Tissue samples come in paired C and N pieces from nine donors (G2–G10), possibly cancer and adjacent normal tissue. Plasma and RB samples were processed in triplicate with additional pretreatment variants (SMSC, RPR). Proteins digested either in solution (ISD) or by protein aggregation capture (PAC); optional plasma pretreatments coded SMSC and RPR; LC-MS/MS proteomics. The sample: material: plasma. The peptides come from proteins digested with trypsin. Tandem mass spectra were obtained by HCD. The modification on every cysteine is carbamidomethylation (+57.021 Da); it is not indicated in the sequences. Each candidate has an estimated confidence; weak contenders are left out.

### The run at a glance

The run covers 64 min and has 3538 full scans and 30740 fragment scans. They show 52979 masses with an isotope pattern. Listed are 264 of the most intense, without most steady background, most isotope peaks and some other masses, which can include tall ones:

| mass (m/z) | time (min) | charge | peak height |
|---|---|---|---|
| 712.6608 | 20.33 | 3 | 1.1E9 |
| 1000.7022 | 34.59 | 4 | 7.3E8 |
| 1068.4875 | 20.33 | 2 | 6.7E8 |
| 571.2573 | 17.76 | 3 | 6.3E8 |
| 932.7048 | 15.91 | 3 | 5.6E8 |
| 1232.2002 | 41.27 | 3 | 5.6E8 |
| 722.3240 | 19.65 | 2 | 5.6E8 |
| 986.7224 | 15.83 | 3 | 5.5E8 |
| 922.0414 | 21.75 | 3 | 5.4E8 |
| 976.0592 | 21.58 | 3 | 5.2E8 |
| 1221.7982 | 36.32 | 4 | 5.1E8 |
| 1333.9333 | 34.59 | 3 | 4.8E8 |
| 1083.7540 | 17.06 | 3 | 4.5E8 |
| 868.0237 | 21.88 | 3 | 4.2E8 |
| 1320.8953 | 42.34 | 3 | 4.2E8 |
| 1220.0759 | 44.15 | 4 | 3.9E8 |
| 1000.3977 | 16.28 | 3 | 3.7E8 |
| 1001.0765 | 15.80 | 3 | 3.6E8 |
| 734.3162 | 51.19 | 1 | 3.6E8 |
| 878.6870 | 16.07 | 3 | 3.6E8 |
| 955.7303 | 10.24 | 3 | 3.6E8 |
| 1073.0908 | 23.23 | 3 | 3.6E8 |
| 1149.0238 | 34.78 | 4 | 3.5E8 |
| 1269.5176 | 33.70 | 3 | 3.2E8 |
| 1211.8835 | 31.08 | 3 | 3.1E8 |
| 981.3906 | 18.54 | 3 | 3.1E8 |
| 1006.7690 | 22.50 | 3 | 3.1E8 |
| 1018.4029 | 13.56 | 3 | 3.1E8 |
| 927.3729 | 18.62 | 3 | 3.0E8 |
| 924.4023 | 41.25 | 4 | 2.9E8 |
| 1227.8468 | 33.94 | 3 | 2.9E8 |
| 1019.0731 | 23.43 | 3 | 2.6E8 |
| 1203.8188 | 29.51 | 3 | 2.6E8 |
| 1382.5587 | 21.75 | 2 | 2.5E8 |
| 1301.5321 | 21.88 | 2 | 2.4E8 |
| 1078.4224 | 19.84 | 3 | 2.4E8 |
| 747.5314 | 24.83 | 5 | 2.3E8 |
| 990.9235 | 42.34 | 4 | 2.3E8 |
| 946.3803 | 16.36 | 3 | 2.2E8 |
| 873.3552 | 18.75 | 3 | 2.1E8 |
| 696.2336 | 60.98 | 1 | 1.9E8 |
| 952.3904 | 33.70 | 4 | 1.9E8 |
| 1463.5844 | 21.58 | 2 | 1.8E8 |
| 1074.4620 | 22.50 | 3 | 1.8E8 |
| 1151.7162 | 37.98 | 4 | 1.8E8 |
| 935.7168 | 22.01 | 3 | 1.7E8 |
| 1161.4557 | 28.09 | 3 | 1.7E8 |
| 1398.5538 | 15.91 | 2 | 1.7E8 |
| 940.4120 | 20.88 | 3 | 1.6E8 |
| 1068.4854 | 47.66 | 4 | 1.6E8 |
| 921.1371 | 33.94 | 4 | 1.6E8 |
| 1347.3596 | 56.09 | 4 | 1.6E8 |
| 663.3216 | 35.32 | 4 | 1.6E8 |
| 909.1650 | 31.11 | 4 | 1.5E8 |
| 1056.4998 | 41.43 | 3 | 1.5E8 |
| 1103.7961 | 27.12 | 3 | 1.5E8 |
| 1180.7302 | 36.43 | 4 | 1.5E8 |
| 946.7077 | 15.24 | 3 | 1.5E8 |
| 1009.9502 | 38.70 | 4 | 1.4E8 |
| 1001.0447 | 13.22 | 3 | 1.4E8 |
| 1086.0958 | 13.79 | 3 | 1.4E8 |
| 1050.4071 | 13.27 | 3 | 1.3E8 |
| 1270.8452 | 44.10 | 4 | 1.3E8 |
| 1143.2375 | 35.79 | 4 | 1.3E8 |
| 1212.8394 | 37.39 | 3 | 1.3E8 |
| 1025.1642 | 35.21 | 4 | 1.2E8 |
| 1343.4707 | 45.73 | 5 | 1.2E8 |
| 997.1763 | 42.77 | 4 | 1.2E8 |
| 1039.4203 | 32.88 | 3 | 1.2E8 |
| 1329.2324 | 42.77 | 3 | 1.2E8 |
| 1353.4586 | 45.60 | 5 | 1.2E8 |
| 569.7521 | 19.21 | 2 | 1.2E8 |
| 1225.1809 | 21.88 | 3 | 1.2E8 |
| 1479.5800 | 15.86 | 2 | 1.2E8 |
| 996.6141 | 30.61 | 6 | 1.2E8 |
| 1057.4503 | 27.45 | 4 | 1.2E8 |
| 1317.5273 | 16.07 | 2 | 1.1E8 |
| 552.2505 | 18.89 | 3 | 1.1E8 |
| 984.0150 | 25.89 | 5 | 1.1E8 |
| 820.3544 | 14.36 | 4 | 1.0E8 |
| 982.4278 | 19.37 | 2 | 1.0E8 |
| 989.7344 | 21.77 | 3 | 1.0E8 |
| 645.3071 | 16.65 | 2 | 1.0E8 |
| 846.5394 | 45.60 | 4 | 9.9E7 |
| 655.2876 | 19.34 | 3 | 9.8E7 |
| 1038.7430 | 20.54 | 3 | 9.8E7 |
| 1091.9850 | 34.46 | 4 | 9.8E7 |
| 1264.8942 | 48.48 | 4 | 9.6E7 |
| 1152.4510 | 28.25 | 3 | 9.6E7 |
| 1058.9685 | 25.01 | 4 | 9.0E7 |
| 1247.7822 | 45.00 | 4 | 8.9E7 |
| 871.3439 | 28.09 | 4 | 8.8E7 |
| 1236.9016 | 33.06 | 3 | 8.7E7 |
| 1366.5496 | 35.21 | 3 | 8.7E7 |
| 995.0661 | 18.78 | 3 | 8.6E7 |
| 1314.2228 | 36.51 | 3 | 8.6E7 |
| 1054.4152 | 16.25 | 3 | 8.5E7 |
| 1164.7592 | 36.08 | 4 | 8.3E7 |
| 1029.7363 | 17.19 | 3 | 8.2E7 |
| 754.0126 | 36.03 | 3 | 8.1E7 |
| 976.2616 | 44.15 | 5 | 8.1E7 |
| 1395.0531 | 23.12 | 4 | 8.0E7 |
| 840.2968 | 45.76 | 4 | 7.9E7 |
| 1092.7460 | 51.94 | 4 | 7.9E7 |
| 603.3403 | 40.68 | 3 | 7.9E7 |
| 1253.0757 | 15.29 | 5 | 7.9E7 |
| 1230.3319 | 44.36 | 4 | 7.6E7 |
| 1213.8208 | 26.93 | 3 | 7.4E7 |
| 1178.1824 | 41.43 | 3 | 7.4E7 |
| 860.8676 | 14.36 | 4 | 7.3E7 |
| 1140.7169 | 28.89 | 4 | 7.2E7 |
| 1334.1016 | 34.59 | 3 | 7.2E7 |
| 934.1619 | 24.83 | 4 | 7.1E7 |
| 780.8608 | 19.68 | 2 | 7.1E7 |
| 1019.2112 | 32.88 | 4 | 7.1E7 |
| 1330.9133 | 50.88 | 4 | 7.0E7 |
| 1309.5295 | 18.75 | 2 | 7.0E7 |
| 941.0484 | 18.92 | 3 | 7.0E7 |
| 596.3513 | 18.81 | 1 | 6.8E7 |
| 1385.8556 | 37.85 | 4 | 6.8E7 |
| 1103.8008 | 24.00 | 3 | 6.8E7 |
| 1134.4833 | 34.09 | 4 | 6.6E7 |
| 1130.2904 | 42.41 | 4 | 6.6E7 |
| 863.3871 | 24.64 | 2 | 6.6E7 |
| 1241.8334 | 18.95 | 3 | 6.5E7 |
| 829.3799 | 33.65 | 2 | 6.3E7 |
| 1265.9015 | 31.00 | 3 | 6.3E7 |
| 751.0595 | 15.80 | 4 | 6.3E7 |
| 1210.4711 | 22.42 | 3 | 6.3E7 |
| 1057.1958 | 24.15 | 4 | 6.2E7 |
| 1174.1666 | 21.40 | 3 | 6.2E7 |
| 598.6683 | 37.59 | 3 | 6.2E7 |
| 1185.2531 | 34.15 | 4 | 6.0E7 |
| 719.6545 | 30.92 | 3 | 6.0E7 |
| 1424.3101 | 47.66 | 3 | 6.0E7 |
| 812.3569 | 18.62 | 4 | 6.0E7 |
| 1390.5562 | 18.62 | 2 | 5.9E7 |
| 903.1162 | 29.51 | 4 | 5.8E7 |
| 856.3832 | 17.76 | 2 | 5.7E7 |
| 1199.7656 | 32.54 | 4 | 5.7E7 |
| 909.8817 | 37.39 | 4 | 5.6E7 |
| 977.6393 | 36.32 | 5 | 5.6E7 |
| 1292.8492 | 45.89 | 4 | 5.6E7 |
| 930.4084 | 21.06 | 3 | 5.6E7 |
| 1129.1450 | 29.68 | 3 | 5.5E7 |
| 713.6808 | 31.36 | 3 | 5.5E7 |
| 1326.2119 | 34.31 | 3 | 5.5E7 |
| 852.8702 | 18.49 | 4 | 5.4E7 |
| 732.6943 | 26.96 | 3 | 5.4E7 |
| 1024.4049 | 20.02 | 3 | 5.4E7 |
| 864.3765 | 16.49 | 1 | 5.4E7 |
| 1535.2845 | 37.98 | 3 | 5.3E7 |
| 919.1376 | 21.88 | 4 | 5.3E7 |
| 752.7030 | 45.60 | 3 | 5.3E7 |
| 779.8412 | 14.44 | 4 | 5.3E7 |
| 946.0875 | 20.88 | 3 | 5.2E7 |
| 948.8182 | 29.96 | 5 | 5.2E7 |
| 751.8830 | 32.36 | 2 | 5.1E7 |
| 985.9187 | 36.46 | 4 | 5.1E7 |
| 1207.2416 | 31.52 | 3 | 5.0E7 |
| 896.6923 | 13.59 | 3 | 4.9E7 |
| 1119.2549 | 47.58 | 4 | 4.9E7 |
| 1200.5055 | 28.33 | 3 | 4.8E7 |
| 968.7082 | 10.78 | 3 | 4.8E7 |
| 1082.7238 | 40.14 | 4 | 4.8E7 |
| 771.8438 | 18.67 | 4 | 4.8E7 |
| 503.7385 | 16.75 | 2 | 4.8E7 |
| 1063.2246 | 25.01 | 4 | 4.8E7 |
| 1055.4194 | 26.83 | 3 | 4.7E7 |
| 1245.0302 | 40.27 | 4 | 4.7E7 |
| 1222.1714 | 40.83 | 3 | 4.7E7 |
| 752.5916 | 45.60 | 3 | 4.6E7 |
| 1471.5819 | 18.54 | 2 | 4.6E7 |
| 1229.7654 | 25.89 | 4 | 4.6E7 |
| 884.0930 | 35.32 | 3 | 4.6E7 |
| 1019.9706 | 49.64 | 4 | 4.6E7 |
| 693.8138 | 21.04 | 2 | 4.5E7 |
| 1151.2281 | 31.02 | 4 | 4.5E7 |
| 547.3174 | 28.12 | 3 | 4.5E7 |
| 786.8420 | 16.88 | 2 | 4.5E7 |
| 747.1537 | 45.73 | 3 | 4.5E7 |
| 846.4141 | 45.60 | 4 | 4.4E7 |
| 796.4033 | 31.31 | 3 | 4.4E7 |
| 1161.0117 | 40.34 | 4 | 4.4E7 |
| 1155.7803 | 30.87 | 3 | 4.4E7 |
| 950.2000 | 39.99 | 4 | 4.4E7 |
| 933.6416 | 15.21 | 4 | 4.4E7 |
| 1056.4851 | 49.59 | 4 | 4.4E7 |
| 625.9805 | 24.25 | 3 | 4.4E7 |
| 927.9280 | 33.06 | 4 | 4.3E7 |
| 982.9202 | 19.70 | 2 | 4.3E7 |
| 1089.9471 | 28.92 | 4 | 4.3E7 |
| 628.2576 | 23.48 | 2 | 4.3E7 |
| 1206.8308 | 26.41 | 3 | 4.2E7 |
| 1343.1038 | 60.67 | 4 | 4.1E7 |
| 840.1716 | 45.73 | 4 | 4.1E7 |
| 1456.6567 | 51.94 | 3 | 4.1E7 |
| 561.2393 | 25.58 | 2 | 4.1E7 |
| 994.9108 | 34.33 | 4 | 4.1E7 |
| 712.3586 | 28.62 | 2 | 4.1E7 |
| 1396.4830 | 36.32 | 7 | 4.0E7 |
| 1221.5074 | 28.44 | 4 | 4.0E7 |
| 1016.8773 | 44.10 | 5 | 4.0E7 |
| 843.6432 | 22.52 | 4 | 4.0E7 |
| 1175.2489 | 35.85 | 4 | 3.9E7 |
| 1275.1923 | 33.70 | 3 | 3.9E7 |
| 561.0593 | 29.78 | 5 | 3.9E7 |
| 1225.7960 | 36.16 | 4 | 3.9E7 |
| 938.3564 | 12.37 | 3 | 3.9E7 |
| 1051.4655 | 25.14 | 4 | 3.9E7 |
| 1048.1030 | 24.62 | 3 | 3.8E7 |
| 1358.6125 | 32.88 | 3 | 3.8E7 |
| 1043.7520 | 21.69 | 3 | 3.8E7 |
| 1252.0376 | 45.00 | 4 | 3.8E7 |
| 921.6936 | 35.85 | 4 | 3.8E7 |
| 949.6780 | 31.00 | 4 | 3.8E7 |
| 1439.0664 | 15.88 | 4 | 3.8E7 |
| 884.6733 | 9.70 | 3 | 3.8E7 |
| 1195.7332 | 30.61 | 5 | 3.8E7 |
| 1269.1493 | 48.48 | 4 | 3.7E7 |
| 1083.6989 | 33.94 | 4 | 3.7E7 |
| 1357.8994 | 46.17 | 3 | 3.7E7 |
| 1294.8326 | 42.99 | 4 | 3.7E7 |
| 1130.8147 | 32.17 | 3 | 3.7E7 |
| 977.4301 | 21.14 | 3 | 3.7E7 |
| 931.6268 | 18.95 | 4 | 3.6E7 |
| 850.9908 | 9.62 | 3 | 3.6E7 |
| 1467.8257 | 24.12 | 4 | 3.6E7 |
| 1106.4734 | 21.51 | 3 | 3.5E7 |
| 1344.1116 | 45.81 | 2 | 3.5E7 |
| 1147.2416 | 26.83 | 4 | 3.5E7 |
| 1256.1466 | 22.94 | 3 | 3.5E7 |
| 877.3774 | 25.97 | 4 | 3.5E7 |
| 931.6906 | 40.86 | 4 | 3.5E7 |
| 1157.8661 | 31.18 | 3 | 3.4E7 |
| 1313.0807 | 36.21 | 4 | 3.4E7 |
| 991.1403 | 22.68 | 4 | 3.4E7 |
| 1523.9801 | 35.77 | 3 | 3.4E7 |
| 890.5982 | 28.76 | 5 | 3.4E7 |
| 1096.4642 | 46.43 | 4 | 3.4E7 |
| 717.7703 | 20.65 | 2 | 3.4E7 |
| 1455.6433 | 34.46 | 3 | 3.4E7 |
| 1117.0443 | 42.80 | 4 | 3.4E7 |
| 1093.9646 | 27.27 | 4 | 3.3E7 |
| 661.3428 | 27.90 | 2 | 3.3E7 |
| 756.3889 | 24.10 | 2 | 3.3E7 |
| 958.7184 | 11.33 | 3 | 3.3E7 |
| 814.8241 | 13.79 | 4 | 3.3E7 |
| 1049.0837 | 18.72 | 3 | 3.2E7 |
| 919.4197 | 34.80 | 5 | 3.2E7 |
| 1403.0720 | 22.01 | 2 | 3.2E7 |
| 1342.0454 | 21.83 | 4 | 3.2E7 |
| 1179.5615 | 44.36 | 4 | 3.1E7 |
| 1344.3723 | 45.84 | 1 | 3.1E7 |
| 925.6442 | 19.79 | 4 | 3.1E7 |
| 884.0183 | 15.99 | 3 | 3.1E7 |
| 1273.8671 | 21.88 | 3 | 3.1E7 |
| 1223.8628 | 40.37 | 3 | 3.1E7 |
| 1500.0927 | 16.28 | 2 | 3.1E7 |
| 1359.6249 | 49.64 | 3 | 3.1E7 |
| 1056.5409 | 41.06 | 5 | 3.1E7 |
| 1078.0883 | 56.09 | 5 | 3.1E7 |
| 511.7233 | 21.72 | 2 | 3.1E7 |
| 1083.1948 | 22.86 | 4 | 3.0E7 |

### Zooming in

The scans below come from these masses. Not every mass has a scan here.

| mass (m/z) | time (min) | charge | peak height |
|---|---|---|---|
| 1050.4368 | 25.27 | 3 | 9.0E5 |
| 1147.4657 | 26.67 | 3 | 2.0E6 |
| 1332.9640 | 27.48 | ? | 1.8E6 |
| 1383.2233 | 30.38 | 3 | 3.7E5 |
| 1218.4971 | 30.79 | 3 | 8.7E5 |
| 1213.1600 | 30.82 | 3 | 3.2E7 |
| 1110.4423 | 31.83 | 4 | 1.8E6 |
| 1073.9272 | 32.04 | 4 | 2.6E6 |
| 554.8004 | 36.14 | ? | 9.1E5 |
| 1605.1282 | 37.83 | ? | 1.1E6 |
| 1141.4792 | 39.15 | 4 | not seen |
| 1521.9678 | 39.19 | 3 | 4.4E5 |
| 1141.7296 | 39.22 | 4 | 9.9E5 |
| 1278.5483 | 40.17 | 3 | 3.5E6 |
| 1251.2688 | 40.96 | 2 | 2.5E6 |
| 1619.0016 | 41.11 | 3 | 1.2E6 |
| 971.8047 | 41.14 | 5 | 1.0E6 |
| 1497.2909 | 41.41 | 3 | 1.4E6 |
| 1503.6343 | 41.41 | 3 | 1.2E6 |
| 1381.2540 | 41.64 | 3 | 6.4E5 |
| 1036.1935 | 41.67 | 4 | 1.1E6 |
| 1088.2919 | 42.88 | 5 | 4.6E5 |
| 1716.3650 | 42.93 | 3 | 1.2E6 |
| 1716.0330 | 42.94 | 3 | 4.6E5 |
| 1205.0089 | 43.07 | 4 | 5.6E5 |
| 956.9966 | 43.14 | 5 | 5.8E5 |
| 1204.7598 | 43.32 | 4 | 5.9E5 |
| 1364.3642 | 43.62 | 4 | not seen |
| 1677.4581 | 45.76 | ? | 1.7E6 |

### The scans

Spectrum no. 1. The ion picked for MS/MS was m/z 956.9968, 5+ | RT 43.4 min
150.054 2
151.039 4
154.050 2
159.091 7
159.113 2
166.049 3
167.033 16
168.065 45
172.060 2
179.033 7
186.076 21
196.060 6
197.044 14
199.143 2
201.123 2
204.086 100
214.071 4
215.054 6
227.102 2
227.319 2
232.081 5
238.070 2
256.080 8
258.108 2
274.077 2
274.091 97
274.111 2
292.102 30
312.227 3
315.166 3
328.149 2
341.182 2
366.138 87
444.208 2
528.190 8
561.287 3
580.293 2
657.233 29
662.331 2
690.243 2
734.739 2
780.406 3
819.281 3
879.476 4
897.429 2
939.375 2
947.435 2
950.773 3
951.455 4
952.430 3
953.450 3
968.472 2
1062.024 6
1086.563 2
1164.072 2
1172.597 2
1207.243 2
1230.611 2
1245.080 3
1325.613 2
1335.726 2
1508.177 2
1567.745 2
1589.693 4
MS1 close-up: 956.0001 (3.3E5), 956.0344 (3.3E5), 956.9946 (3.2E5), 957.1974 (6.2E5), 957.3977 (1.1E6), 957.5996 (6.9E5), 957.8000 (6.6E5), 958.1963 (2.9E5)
Peak identities: no ion series assigned
Peptide candidates: no confident match

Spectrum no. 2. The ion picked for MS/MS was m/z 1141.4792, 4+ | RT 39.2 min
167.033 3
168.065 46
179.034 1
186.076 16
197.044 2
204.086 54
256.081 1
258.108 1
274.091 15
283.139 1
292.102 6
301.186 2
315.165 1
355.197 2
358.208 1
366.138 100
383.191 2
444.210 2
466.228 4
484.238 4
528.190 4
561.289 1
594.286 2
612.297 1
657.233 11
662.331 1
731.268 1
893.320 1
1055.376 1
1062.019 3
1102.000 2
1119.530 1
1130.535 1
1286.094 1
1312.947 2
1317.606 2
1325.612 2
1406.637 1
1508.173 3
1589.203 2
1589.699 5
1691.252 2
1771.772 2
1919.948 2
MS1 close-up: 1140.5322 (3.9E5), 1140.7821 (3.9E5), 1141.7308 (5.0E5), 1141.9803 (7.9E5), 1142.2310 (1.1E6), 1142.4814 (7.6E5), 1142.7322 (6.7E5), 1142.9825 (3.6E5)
Peak identities:
y3	358.208
b3	315.165
b4	444.210
ox HexNAc-2H2O	168.065
ox HexNAc-H2O	186.076
ox HexNAc	204.086
ox NeuAc-H2O	274.091
ox NeuAc	292.102
ox HexHexNAc	366.138
ox Hex2HexNAc	528.190
ox HexHexNAcNeuAc	657.233
Y1++	1062.019
Y4++	1325.612
Y5++	1406.637
Y0	1919.948
QE internal	258.108
Peptide candidates: {"SVQEIQATFFYFTPNK carrying about 2642 Da of N-glycan of unsettled composition, taking the precursor as the M+1 isotope peak": "highly likely"}

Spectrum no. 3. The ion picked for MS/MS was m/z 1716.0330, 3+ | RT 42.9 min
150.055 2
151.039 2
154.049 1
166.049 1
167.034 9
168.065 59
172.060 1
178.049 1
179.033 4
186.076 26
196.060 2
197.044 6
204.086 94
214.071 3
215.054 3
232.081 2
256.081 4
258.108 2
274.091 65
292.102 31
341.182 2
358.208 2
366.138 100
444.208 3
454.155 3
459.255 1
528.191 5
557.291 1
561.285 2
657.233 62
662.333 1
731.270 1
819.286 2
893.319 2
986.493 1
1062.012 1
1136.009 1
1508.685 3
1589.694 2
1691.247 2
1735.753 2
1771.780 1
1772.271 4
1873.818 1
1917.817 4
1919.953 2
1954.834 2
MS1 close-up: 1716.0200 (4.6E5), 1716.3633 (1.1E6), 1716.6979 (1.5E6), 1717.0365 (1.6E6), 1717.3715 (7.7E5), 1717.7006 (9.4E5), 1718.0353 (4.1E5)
Peak identities:
y3	358.208
y4	459.255
b4	444.208
b5	557.291
y3-NH3	341.182
b9-H2O	986.493
ox HexNAc-2H2O	168.065
ox HexNAc-H2O	186.076
ox HexNAc	204.086
ox NeuAc-H2O	274.091
ox NeuAc	292.102
ox HexHexNAc	366.138
ox Hex2HexNAc	528.191
ox HexHexNAcNeuAc	657.233
Y1++	1062.012
Y0	1919.953
QE internal	258.108
Peptide candidates: {"SVQEIQATFFYFTPN(+3226.13)K": "highly likely"}

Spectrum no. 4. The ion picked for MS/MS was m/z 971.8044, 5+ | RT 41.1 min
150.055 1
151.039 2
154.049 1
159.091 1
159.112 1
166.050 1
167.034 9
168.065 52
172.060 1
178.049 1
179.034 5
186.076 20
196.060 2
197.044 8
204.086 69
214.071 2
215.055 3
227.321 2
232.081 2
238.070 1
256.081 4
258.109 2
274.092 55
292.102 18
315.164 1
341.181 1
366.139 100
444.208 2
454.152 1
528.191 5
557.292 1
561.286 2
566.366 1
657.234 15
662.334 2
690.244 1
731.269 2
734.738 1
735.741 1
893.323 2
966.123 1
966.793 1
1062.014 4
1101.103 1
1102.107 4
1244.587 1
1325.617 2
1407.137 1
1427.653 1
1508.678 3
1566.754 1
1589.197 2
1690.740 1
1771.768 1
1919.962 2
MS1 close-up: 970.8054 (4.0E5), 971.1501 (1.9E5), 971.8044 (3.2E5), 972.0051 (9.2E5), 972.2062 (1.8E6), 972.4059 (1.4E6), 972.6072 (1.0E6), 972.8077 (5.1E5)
Peak identities:
b3	315.164
b4	444.208
b5	557.292
y3-NH3	341.181
a2	159.112
ox HexNAc-2H2O	168.065
ox HexNAc-H2O	186.076
ox HexNAc	204.086
ox NeuAc-H2O	274.092
ox NeuAc	292.102
ox HexHexNAc	366.139
ox Hex2HexNAc	528.191
ox HexHexNAcNeuAc	657.234
Y1++	1062.014
Y3++	1244.587
Y4++	1325.617
Y0	1919.962
QE internal	258.109
Peptide candidates: {"SVQEIQATFFYFTPN(+2935.04)K": "highly likely"}

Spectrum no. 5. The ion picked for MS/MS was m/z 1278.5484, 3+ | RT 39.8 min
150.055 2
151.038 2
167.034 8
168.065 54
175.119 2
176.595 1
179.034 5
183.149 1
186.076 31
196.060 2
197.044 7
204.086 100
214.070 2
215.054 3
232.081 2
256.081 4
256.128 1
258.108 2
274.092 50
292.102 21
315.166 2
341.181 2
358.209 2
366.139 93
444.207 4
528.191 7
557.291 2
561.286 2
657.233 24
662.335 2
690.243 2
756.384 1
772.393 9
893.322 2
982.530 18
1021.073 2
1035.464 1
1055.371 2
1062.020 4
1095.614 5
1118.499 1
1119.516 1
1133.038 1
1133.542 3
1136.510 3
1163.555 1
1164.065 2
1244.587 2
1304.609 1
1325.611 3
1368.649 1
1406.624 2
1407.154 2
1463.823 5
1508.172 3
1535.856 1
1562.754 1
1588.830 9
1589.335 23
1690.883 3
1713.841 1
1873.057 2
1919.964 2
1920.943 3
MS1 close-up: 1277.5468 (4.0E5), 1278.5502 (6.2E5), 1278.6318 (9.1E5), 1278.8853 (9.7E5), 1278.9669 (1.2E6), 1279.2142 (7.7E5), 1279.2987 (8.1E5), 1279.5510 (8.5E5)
Peak identities:
y3	358.209
b3	315.166
b4	444.207
b5	557.291
b7	756.384
b13	1562.754
y3-NH3	341.181
ox HexNAc-2H2O	168.065
ox HexNAc-H2O	186.076
ox HexNAc	204.086
ox NeuAc-H2O	274.092
ox NeuAc	292.102
ox HexHexNAc	366.139
ox Hex2HexNAc	528.191
ox HexHexNAcNeuAc	657.233
Y1++	1062.020
Y2++	1163.555
Y3++	1244.587
Y4++	1325.611
Y5++	1406.624
Y0	1919.964
QE internal	258.108
Y2++ M+1	1164.065
Peptide candidates: {"SVQEIQATFFYFTPN(+1913.68)K": "highly likely"}

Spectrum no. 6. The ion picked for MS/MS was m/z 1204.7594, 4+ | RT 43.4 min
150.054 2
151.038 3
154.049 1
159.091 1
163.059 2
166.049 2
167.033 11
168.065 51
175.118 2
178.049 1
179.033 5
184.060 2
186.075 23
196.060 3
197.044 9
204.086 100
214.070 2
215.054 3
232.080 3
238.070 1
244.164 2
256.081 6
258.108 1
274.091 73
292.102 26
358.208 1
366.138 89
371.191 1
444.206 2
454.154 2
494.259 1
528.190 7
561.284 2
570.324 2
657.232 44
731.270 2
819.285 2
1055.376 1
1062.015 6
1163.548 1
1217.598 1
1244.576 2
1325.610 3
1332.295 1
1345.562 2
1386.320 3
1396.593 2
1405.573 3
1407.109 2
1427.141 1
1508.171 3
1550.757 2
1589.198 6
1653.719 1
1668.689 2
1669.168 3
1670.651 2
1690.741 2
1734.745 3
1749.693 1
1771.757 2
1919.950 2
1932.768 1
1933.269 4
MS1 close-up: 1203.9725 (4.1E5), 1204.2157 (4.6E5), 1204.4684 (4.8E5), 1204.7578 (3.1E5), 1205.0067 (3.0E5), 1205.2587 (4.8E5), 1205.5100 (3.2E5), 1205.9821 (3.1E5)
Peak identities: no ion series assigned
Peptide candidates: none found

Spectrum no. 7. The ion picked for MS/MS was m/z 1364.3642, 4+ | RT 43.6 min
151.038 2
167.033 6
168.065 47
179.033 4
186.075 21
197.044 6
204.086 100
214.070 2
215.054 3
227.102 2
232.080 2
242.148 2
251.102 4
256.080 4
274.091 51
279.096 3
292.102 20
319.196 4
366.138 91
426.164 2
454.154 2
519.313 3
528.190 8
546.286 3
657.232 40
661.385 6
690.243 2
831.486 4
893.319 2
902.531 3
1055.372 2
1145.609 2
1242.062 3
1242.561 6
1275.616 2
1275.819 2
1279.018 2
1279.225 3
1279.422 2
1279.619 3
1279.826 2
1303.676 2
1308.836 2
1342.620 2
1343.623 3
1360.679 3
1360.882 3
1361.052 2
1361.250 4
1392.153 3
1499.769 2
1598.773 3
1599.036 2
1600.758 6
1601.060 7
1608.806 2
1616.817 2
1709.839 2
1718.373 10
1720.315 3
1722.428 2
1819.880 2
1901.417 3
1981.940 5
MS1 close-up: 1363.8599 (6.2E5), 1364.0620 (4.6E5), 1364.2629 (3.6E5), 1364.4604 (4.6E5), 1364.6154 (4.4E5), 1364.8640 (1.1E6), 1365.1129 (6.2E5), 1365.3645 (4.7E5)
Peak identities:
y3	319.196
y5	519.313
y7	661.385
y9	831.486
y10	902.531
y12	1145.609
y14	1303.676
b2	242.148
b14	1499.769
b17-H2O	1709.839
ox HexNAc-2H2O	168.065
ox HexNAc-H2O	186.075
ox HexNAc	204.086
ox NeuAc-H2O	274.091
ox NeuAc	292.102
ox HexHexNAc	366.138
ox Hex2HexNAc	528.190
ox HexHexNAcNeuAc	657.232
Y0++	1616.817
Y2++	1819.880
Y4++	1981.940
Peptide candidates: {"IQSPLFTLDANADIGNGTTSANEAGIAASITAK, glycosylated (about 2222 Da of glycan, composition uncertain)": "highly likely"}

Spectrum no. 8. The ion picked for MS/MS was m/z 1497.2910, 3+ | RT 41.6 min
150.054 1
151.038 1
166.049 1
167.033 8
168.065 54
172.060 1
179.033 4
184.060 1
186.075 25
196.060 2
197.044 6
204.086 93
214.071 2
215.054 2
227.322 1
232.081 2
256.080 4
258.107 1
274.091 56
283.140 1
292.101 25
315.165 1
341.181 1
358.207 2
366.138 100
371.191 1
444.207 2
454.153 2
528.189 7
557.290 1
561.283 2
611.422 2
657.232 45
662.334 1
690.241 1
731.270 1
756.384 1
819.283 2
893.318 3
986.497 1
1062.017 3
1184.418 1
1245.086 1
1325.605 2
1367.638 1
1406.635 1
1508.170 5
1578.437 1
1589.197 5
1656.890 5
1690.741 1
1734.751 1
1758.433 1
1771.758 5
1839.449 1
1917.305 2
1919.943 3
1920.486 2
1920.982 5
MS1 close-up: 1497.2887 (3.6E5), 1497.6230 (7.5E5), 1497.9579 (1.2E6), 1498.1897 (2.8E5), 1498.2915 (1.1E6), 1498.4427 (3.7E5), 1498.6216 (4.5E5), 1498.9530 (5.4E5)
Peak identities:
y3	358.207
b3	315.165
b4	444.207
b5	557.290
b7	756.384
y3-NH3	341.181
b9-H2O	986.497
ox HexNAc-2H2O	168.065
ox HexNAc-H2O	186.075
ox HexNAc	204.086
ox NeuAc-H2O	274.091
ox NeuAc	292.101
ox HexHexNAc	366.138
ox Hex2HexNAc	528.189
ox HexHexNAcNeuAc	657.232
Y1++	1062.017
Y4++	1325.605
Y5++	1406.635
Y0	1919.943
QE internal	258.107
QEI internal	371.191
Peptide candidates: {"SVQEIQATFFYFTPN(+2569.90)K": "highly likely"}

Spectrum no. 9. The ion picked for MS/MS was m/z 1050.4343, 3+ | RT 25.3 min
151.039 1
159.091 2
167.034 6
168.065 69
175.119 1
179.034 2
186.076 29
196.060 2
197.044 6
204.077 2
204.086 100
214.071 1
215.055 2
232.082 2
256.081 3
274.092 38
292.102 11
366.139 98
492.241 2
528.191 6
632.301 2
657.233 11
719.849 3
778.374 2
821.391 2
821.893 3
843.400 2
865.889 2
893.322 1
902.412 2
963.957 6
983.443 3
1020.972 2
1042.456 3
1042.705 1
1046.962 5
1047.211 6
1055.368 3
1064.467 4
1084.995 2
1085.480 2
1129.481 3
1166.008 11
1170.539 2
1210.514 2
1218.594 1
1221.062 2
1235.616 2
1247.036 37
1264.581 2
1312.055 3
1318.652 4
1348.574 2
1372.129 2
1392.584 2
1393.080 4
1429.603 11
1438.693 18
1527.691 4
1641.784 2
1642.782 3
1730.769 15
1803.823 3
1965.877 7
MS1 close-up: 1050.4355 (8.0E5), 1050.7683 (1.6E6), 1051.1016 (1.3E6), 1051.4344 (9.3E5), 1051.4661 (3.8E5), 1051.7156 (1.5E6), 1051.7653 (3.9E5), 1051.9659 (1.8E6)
Peak identities: no ion series assigned
Peptide candidates: no reliable match

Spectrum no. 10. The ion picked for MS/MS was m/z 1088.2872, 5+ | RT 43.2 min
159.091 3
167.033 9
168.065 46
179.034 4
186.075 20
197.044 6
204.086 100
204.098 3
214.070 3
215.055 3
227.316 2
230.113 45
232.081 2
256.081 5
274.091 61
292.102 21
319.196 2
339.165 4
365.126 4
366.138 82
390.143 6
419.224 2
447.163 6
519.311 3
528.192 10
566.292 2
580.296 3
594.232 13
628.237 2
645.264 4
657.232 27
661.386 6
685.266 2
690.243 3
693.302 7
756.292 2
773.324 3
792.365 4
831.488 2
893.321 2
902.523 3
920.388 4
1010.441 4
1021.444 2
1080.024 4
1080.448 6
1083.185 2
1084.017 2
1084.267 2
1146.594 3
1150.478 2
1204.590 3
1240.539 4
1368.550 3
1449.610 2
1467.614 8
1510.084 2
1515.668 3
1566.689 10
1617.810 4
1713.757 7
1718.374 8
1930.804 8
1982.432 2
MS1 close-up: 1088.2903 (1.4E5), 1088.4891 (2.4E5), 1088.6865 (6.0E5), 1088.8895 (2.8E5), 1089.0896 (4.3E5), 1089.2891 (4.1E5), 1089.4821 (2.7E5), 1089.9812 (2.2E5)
Peak identities: no ion series assigned
Peptide candidates: unidentified

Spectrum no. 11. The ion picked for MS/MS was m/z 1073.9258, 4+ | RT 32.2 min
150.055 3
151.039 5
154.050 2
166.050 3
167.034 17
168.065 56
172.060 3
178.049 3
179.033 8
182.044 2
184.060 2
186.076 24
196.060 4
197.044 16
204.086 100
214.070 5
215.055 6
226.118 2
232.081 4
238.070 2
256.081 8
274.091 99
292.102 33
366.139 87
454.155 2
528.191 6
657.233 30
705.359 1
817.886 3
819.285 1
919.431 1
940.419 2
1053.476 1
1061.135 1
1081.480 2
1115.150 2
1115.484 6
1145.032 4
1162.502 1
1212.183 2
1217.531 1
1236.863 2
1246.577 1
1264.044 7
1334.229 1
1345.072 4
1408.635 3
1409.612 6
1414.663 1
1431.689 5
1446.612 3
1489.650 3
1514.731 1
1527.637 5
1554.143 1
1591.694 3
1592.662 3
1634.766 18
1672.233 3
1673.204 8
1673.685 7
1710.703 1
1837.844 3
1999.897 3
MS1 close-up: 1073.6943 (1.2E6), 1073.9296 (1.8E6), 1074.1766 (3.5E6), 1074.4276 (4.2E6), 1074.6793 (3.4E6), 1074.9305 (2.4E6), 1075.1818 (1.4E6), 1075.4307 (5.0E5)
Peak identities: no ion series assigned
Peptide candidates: no reliable match

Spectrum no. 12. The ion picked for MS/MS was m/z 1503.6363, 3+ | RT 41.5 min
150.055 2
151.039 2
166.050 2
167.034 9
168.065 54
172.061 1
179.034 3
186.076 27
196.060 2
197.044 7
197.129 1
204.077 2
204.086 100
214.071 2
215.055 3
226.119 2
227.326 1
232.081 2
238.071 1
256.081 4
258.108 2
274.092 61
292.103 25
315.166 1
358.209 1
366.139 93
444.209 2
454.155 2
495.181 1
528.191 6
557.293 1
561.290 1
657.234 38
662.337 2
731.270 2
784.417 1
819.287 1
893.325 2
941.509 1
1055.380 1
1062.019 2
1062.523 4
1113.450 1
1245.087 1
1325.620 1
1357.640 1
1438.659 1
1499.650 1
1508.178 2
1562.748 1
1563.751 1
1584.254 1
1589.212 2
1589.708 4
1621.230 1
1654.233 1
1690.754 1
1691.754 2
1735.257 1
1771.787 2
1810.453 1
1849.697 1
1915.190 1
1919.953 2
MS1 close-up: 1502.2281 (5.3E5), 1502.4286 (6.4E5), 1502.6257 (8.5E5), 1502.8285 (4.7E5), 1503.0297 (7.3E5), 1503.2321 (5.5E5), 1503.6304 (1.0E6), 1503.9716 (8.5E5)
Peak identities:
y3	358.209
b3	315.166
b4	444.209
b5	557.293
b13	1562.748
ox HexNAc-2H2O	168.065
ox HexNAc-H2O	186.076
ox HexNAc	204.086
ox HexHexNAc	366.139
ox Hex2HexNAc	528.191
Y1++	1062.019
Y4++	1325.620
Y0	1919.953
QE internal	258.108
b13 M+1	1563.751
Peptide candidates: {"SVQEIQATFFYFTPNK carrying about 2588 Da of N-glycan of unsettled composition, taking the precursor as the M+1 isotope peak": "highly likely"}

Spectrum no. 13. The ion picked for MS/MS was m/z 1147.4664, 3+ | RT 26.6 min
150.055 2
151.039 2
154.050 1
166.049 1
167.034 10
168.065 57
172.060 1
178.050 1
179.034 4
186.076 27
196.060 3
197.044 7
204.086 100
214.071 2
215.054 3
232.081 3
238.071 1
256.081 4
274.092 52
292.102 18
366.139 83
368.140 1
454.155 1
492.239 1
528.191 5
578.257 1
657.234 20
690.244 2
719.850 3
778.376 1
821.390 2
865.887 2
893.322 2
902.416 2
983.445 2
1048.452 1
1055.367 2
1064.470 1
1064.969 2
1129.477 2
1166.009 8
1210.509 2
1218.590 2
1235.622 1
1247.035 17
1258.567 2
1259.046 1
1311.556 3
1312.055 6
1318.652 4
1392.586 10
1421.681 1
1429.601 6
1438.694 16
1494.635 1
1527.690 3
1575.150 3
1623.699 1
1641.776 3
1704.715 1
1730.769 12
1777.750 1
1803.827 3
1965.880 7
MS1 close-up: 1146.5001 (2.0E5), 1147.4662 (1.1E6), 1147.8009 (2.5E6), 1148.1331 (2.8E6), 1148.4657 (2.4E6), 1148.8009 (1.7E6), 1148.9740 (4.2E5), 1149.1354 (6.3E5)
Peak identities: no ion series assigned
Peptide candidates: not identified

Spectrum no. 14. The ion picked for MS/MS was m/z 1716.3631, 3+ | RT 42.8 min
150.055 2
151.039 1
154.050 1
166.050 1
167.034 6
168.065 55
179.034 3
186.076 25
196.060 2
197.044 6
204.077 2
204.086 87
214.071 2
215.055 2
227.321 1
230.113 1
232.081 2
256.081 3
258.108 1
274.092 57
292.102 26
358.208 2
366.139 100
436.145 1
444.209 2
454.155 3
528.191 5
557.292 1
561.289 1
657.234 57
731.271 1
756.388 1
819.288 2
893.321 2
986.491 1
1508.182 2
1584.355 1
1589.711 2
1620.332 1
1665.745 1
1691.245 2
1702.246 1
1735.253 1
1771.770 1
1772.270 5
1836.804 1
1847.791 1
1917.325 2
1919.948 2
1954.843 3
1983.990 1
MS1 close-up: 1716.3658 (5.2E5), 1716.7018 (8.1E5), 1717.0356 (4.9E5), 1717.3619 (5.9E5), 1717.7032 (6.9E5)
Peak identities: no ion series assigned
Peptide candidates: not identified

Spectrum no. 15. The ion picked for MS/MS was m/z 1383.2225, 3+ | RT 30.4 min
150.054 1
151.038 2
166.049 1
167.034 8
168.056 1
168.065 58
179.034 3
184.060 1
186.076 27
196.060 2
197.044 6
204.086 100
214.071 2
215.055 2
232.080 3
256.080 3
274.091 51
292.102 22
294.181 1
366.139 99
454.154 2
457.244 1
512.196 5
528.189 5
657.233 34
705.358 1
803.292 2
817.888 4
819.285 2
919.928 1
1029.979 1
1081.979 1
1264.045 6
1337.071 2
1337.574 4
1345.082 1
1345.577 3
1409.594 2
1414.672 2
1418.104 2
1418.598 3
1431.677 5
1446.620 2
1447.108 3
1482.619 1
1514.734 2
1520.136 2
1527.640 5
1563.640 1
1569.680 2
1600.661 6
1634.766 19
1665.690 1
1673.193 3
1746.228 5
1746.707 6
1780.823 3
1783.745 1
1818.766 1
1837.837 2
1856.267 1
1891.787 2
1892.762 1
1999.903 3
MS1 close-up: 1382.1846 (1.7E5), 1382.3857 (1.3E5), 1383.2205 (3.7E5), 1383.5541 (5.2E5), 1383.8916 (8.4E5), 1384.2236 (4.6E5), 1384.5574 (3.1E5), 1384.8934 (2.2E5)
Peak identities:
y2	294.181
y3	457.244
y5	705.358
ox HexNAc-2H2O	168.065
ox HexNAc-H2O	186.076
ox HexNAc	204.086
ox NeuAc-H2O	274.091
ox NeuAc	292.102
ox HexHexNAc	366.139
ox HexHexNAcFuc	512.196
ox Hex2HexNAc	528.189
ox HexHexNAcNeuAc	657.233
Y1++	817.888
Y0	1431.677
Y1	1634.766
Y1+Fuc	1780.823
Y2	1837.837
Y3	1999.903
Peptide candidates: {"LNAENN(+2715.96)ATFYFK": "highly likely"}

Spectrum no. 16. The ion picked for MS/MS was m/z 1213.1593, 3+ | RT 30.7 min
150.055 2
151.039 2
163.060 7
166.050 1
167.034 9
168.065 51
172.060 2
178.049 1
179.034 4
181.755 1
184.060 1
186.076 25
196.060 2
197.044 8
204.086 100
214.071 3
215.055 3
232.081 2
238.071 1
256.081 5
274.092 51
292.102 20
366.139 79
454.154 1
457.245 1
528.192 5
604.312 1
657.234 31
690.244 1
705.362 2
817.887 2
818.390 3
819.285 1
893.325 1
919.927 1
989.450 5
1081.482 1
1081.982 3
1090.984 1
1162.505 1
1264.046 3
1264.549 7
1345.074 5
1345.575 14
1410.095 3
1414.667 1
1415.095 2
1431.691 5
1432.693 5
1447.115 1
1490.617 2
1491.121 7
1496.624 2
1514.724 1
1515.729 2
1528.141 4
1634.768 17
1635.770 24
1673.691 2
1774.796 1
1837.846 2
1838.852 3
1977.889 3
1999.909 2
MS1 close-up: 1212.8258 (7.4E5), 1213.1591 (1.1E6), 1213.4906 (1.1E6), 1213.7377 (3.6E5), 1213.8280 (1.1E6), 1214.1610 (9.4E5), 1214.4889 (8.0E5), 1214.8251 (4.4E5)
Peak identities:
y3	457.245
y4	604.312
y5	705.362
ox HexNAc-2H2O	168.065
ox HexNAc-H2O	186.076
ox HexNAc	204.086
ox NeuAc-H2O	274.092
ox NeuAc	292.102
ox HexHexNAc	366.139
ox Hex2HexNAc	528.192
ox HexHexNAcNeuAc	657.234
Y1++	817.887
Y4++	1081.482
Y5++	1162.505
Y0	1431.691
Y1	1634.768
Y2	1837.846
Y3	1999.909
Y1++ M+1	818.390
Y4++ M+1	1081.982
Y0 M+1	1432.693
Y1 M+1	1635.770
Y2 M+1	1838.852
Peptide candidates: {"LNAENN(+2204.77)ATFYFK with an M+1 precursor": "highly likely"}

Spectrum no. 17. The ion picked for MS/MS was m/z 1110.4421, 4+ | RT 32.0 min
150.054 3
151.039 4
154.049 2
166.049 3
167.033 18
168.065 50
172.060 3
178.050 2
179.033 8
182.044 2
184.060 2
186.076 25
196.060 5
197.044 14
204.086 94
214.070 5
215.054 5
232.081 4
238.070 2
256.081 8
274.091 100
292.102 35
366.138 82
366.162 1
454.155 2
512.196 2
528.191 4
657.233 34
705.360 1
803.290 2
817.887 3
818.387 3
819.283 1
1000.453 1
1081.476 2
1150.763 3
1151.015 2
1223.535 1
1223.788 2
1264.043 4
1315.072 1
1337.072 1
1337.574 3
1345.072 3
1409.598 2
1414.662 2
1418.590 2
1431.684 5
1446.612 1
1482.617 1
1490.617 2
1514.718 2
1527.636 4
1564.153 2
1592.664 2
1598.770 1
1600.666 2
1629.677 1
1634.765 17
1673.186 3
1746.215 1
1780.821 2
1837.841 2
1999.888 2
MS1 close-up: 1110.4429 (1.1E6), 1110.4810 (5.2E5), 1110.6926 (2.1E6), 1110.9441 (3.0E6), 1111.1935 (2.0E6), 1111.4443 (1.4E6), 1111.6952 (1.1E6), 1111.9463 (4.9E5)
Peak identities: no ion series assigned
Peptide candidates: no reliable match

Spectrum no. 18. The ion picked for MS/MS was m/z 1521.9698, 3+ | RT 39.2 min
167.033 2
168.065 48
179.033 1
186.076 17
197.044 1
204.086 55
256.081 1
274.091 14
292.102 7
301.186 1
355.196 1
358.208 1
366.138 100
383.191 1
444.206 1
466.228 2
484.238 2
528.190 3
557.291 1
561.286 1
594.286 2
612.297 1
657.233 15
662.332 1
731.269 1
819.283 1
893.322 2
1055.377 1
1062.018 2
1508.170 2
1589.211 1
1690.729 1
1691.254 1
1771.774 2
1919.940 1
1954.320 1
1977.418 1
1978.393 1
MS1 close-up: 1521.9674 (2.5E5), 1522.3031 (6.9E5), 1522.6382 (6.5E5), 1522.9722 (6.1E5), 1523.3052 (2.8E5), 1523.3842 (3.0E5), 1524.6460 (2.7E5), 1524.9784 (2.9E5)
Peak identities:
y3	358.208
b4	444.206
b5	557.291
ox HexNAc-2H2O	168.065
ox HexNAc-H2O	186.076
ox HexNAc	204.086
ox NeuAc-H2O	274.091
ox NeuAc	292.102
ox HexHexNAc	366.138
ox Hex2HexNAc	528.190
ox HexHexNAcNeuAc	657.233
Y1++	1062.018
Y0	1919.940
Peptide candidates: {"SVQEIQATFFYFTPN(+2643.94)K": "highly likely"}

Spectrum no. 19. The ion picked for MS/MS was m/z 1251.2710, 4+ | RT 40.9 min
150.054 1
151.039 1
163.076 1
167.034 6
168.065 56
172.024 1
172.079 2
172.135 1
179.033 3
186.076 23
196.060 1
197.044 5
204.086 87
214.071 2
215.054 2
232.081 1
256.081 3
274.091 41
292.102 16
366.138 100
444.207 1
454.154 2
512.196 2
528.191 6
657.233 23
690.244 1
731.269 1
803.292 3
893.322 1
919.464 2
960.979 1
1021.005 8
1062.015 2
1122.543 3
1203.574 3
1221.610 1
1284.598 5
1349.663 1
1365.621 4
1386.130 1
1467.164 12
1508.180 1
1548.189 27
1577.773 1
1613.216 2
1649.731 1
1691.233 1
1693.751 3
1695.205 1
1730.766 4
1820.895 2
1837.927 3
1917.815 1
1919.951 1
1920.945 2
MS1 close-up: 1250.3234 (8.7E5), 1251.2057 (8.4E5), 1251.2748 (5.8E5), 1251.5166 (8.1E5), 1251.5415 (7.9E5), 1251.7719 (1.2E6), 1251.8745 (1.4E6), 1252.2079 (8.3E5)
Peak identities: no ion series assigned
Peptide candidates: unassigned

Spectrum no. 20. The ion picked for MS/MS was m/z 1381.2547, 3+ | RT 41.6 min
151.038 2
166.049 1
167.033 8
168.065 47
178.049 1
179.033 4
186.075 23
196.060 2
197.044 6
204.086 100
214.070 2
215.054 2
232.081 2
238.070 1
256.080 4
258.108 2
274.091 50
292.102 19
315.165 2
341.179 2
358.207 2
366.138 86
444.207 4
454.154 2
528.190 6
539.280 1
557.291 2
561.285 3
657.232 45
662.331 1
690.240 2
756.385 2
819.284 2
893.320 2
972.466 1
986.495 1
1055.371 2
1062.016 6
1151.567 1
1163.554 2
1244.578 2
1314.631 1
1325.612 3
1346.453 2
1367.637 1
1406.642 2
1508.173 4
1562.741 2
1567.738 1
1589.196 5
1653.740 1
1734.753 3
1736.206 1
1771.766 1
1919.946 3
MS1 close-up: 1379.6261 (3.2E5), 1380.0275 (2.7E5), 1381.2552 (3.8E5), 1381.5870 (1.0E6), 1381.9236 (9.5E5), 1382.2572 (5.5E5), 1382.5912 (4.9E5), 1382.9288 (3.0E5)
Peak identities:
y3	358.207
b3	315.165
b4	444.207
b5	557.291
b7	756.385
b10	1151.567
b11	1314.631
b13	1562.741
y3-NH3	341.179
b5-H2O	539.280
b9-H2O	986.495
ox HexNAc-2H2O	168.065
ox HexNAc-H2O	186.075
ox HexNAc	204.086
ox NeuAc-H2O	274.091
ox NeuAc	292.102
ox HexHexNAc	366.138
ox Hex2HexNAc	528.190
ox HexHexNAcNeuAc	657.232
Y1++	1062.016
Y2++	1163.554
Y3++	1244.578
Y4++	1325.612
Y5++	1406.642
Y0	1919.946
QE internal	258.108
Peptide candidates: {"SVQEIQATFFYFTPNK carrying about 2222 Da of N-glycan of unsettled composition": "highly likely"}

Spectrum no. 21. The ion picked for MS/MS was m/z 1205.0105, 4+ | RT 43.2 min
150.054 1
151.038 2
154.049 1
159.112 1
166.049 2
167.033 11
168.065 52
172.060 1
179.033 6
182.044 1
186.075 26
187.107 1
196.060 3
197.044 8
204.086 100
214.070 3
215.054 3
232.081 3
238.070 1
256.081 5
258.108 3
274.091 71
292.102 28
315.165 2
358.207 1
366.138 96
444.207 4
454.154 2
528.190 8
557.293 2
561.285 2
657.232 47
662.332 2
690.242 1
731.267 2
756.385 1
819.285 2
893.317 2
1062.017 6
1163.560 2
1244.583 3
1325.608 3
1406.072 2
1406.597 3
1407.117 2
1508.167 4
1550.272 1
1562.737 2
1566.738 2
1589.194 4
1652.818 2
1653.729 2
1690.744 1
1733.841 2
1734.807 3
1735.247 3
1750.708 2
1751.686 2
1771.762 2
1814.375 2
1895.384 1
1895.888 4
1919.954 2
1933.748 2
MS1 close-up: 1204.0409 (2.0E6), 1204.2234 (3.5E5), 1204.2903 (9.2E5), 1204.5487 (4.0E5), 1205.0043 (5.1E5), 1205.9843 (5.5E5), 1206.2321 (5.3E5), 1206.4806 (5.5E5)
Peak identities:
y3	358.207
y14	1733.841
b2	187.107
b3	315.165
b4	444.207
b5	557.293
b7	756.385
b13	1562.737
a2	159.112
ox HexNAc-2H2O	168.065
ox HexNAc-H2O	186.075
ox HexNAc	204.086
ox NeuAc-H2O	274.091
ox NeuAc	292.102
ox HexHexNAc	366.138
ox Hex2HexNAc	528.190
ox HexHexNAcNeuAc	657.232
Y1++	1062.017
Y2++	1163.560
Y3++	1244.583
Y4++	1325.608
Y0	1919.954
QE internal	258.108
Peptide candidates: {"SVQEIQATFFYFTPNK with an N-glycan of about 2895 Da, composition not settled, taking the precursor as the M+2 isotope peak": "highly likely"}

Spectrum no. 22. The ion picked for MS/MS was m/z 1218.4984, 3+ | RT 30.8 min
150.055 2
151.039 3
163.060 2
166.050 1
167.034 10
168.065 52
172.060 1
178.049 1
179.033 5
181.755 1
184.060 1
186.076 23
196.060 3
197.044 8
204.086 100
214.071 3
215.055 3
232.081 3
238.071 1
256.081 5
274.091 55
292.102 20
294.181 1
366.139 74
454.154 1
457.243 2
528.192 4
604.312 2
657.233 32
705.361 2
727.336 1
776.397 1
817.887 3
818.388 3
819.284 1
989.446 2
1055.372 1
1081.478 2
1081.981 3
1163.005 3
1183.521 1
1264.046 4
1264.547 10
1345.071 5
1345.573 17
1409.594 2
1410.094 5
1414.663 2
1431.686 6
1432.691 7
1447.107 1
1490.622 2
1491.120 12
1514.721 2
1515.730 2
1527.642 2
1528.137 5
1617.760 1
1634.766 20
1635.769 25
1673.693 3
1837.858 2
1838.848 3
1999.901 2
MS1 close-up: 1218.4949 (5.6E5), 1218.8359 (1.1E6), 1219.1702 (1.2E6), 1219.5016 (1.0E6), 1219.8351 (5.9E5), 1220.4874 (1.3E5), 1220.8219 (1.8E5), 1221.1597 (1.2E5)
Peak identities:
y2	294.181
y3	457.243
y4	604.312
y5	705.361
y6	776.397
b7	727.336
ox HexNAc-2H2O	168.065
ox HexNAc-H2O	186.076
ox HexNAc	204.086
ox NeuAc-H2O	274.091
ox NeuAc	292.102
ox HexHexNAc	366.139
ox Hex2HexNAc	528.192
ox HexHexNAcNeuAc	657.233
Y1++	817.887
Y4++	1081.478
Y0	1431.686
Y1	1634.766
Y2	1837.858
Y3	1999.901
Y1++ M+1	818.388
Y4++ M+1	1081.981
Y0 M+1	1432.691
Y1 M+1	1635.769
Y2 M+1	1838.848
Peptide candidates: {"LNAENNATFYFK carrying about 2222 Da of N-glycan of unsettled composition": "highly likely"}

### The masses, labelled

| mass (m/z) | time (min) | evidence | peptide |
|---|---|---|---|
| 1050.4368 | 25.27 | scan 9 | unlabelled |
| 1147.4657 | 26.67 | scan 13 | unlabelled |
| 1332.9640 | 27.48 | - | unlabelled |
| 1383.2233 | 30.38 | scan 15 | LNAENN(+2715.96)ATFYFK |
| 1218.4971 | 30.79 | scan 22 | LNAENNATFYFK with an N-glycan of about 2222 Da, composition not settled |
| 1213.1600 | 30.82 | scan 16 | LNAENN(+2204.77)ATFYFK with an M+1 precursor |
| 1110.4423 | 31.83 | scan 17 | unlabelled |
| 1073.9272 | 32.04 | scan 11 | unlabelled |
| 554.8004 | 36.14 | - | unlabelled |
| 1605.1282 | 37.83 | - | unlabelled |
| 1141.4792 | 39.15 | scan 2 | SVQEIQATFFYFTPNK plus an N-glycan near 2642 Da; its composition is open, taking the precursor as the M+1 isotope peak |
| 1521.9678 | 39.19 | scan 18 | SVQEIQATFFYFTPN(+2643.94)K |
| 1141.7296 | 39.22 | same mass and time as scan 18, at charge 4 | SVQEIQATFFYFTPN(+2643.94)K |
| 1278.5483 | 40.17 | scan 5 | SVQEIQATFFYFTPN(+1913.68)K |
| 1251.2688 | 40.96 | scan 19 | unlabelled |
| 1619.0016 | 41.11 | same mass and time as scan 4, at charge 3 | SVQEIQATFFYFTPN(+2935.04)K |
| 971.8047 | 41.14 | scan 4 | SVQEIQATFFYFTPN(+2935.04)K |
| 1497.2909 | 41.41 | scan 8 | SVQEIQATFFYFTPN(+2569.90)K |
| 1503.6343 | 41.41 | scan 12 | SVQEIQATFFYFTPNK carrying about 2588 Da of N-glycan of unsettled composition, taking the precursor as the M+1 isotope peak |
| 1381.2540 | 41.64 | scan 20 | SVQEIQATFFYFTPNK with an N-glycan of about 2222 Da, composition not settled |
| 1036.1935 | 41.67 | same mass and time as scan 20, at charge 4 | SVQEIQATFFYFTPNK plus an N-glycan near 2222 Da; its composition is open |
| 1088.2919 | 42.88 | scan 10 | unlabelled |
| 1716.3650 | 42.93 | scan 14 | unlabelled |
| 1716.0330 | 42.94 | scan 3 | SVQEIQATFFYFTPN(+3226.13)K |
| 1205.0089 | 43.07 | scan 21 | SVQEIQATFFYFTPNK plus an N-glycan near 2895 Da; its composition is open, taking the precursor as the M+2 isotope peak |
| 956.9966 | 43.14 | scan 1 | unlabelled |
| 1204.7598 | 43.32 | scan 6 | unlabelled |
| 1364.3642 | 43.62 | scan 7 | IQSPLFTLDANADIGNGTTSANEAGIAASITAK carrying about 2222 Da of N-glycan of unsettled composition |
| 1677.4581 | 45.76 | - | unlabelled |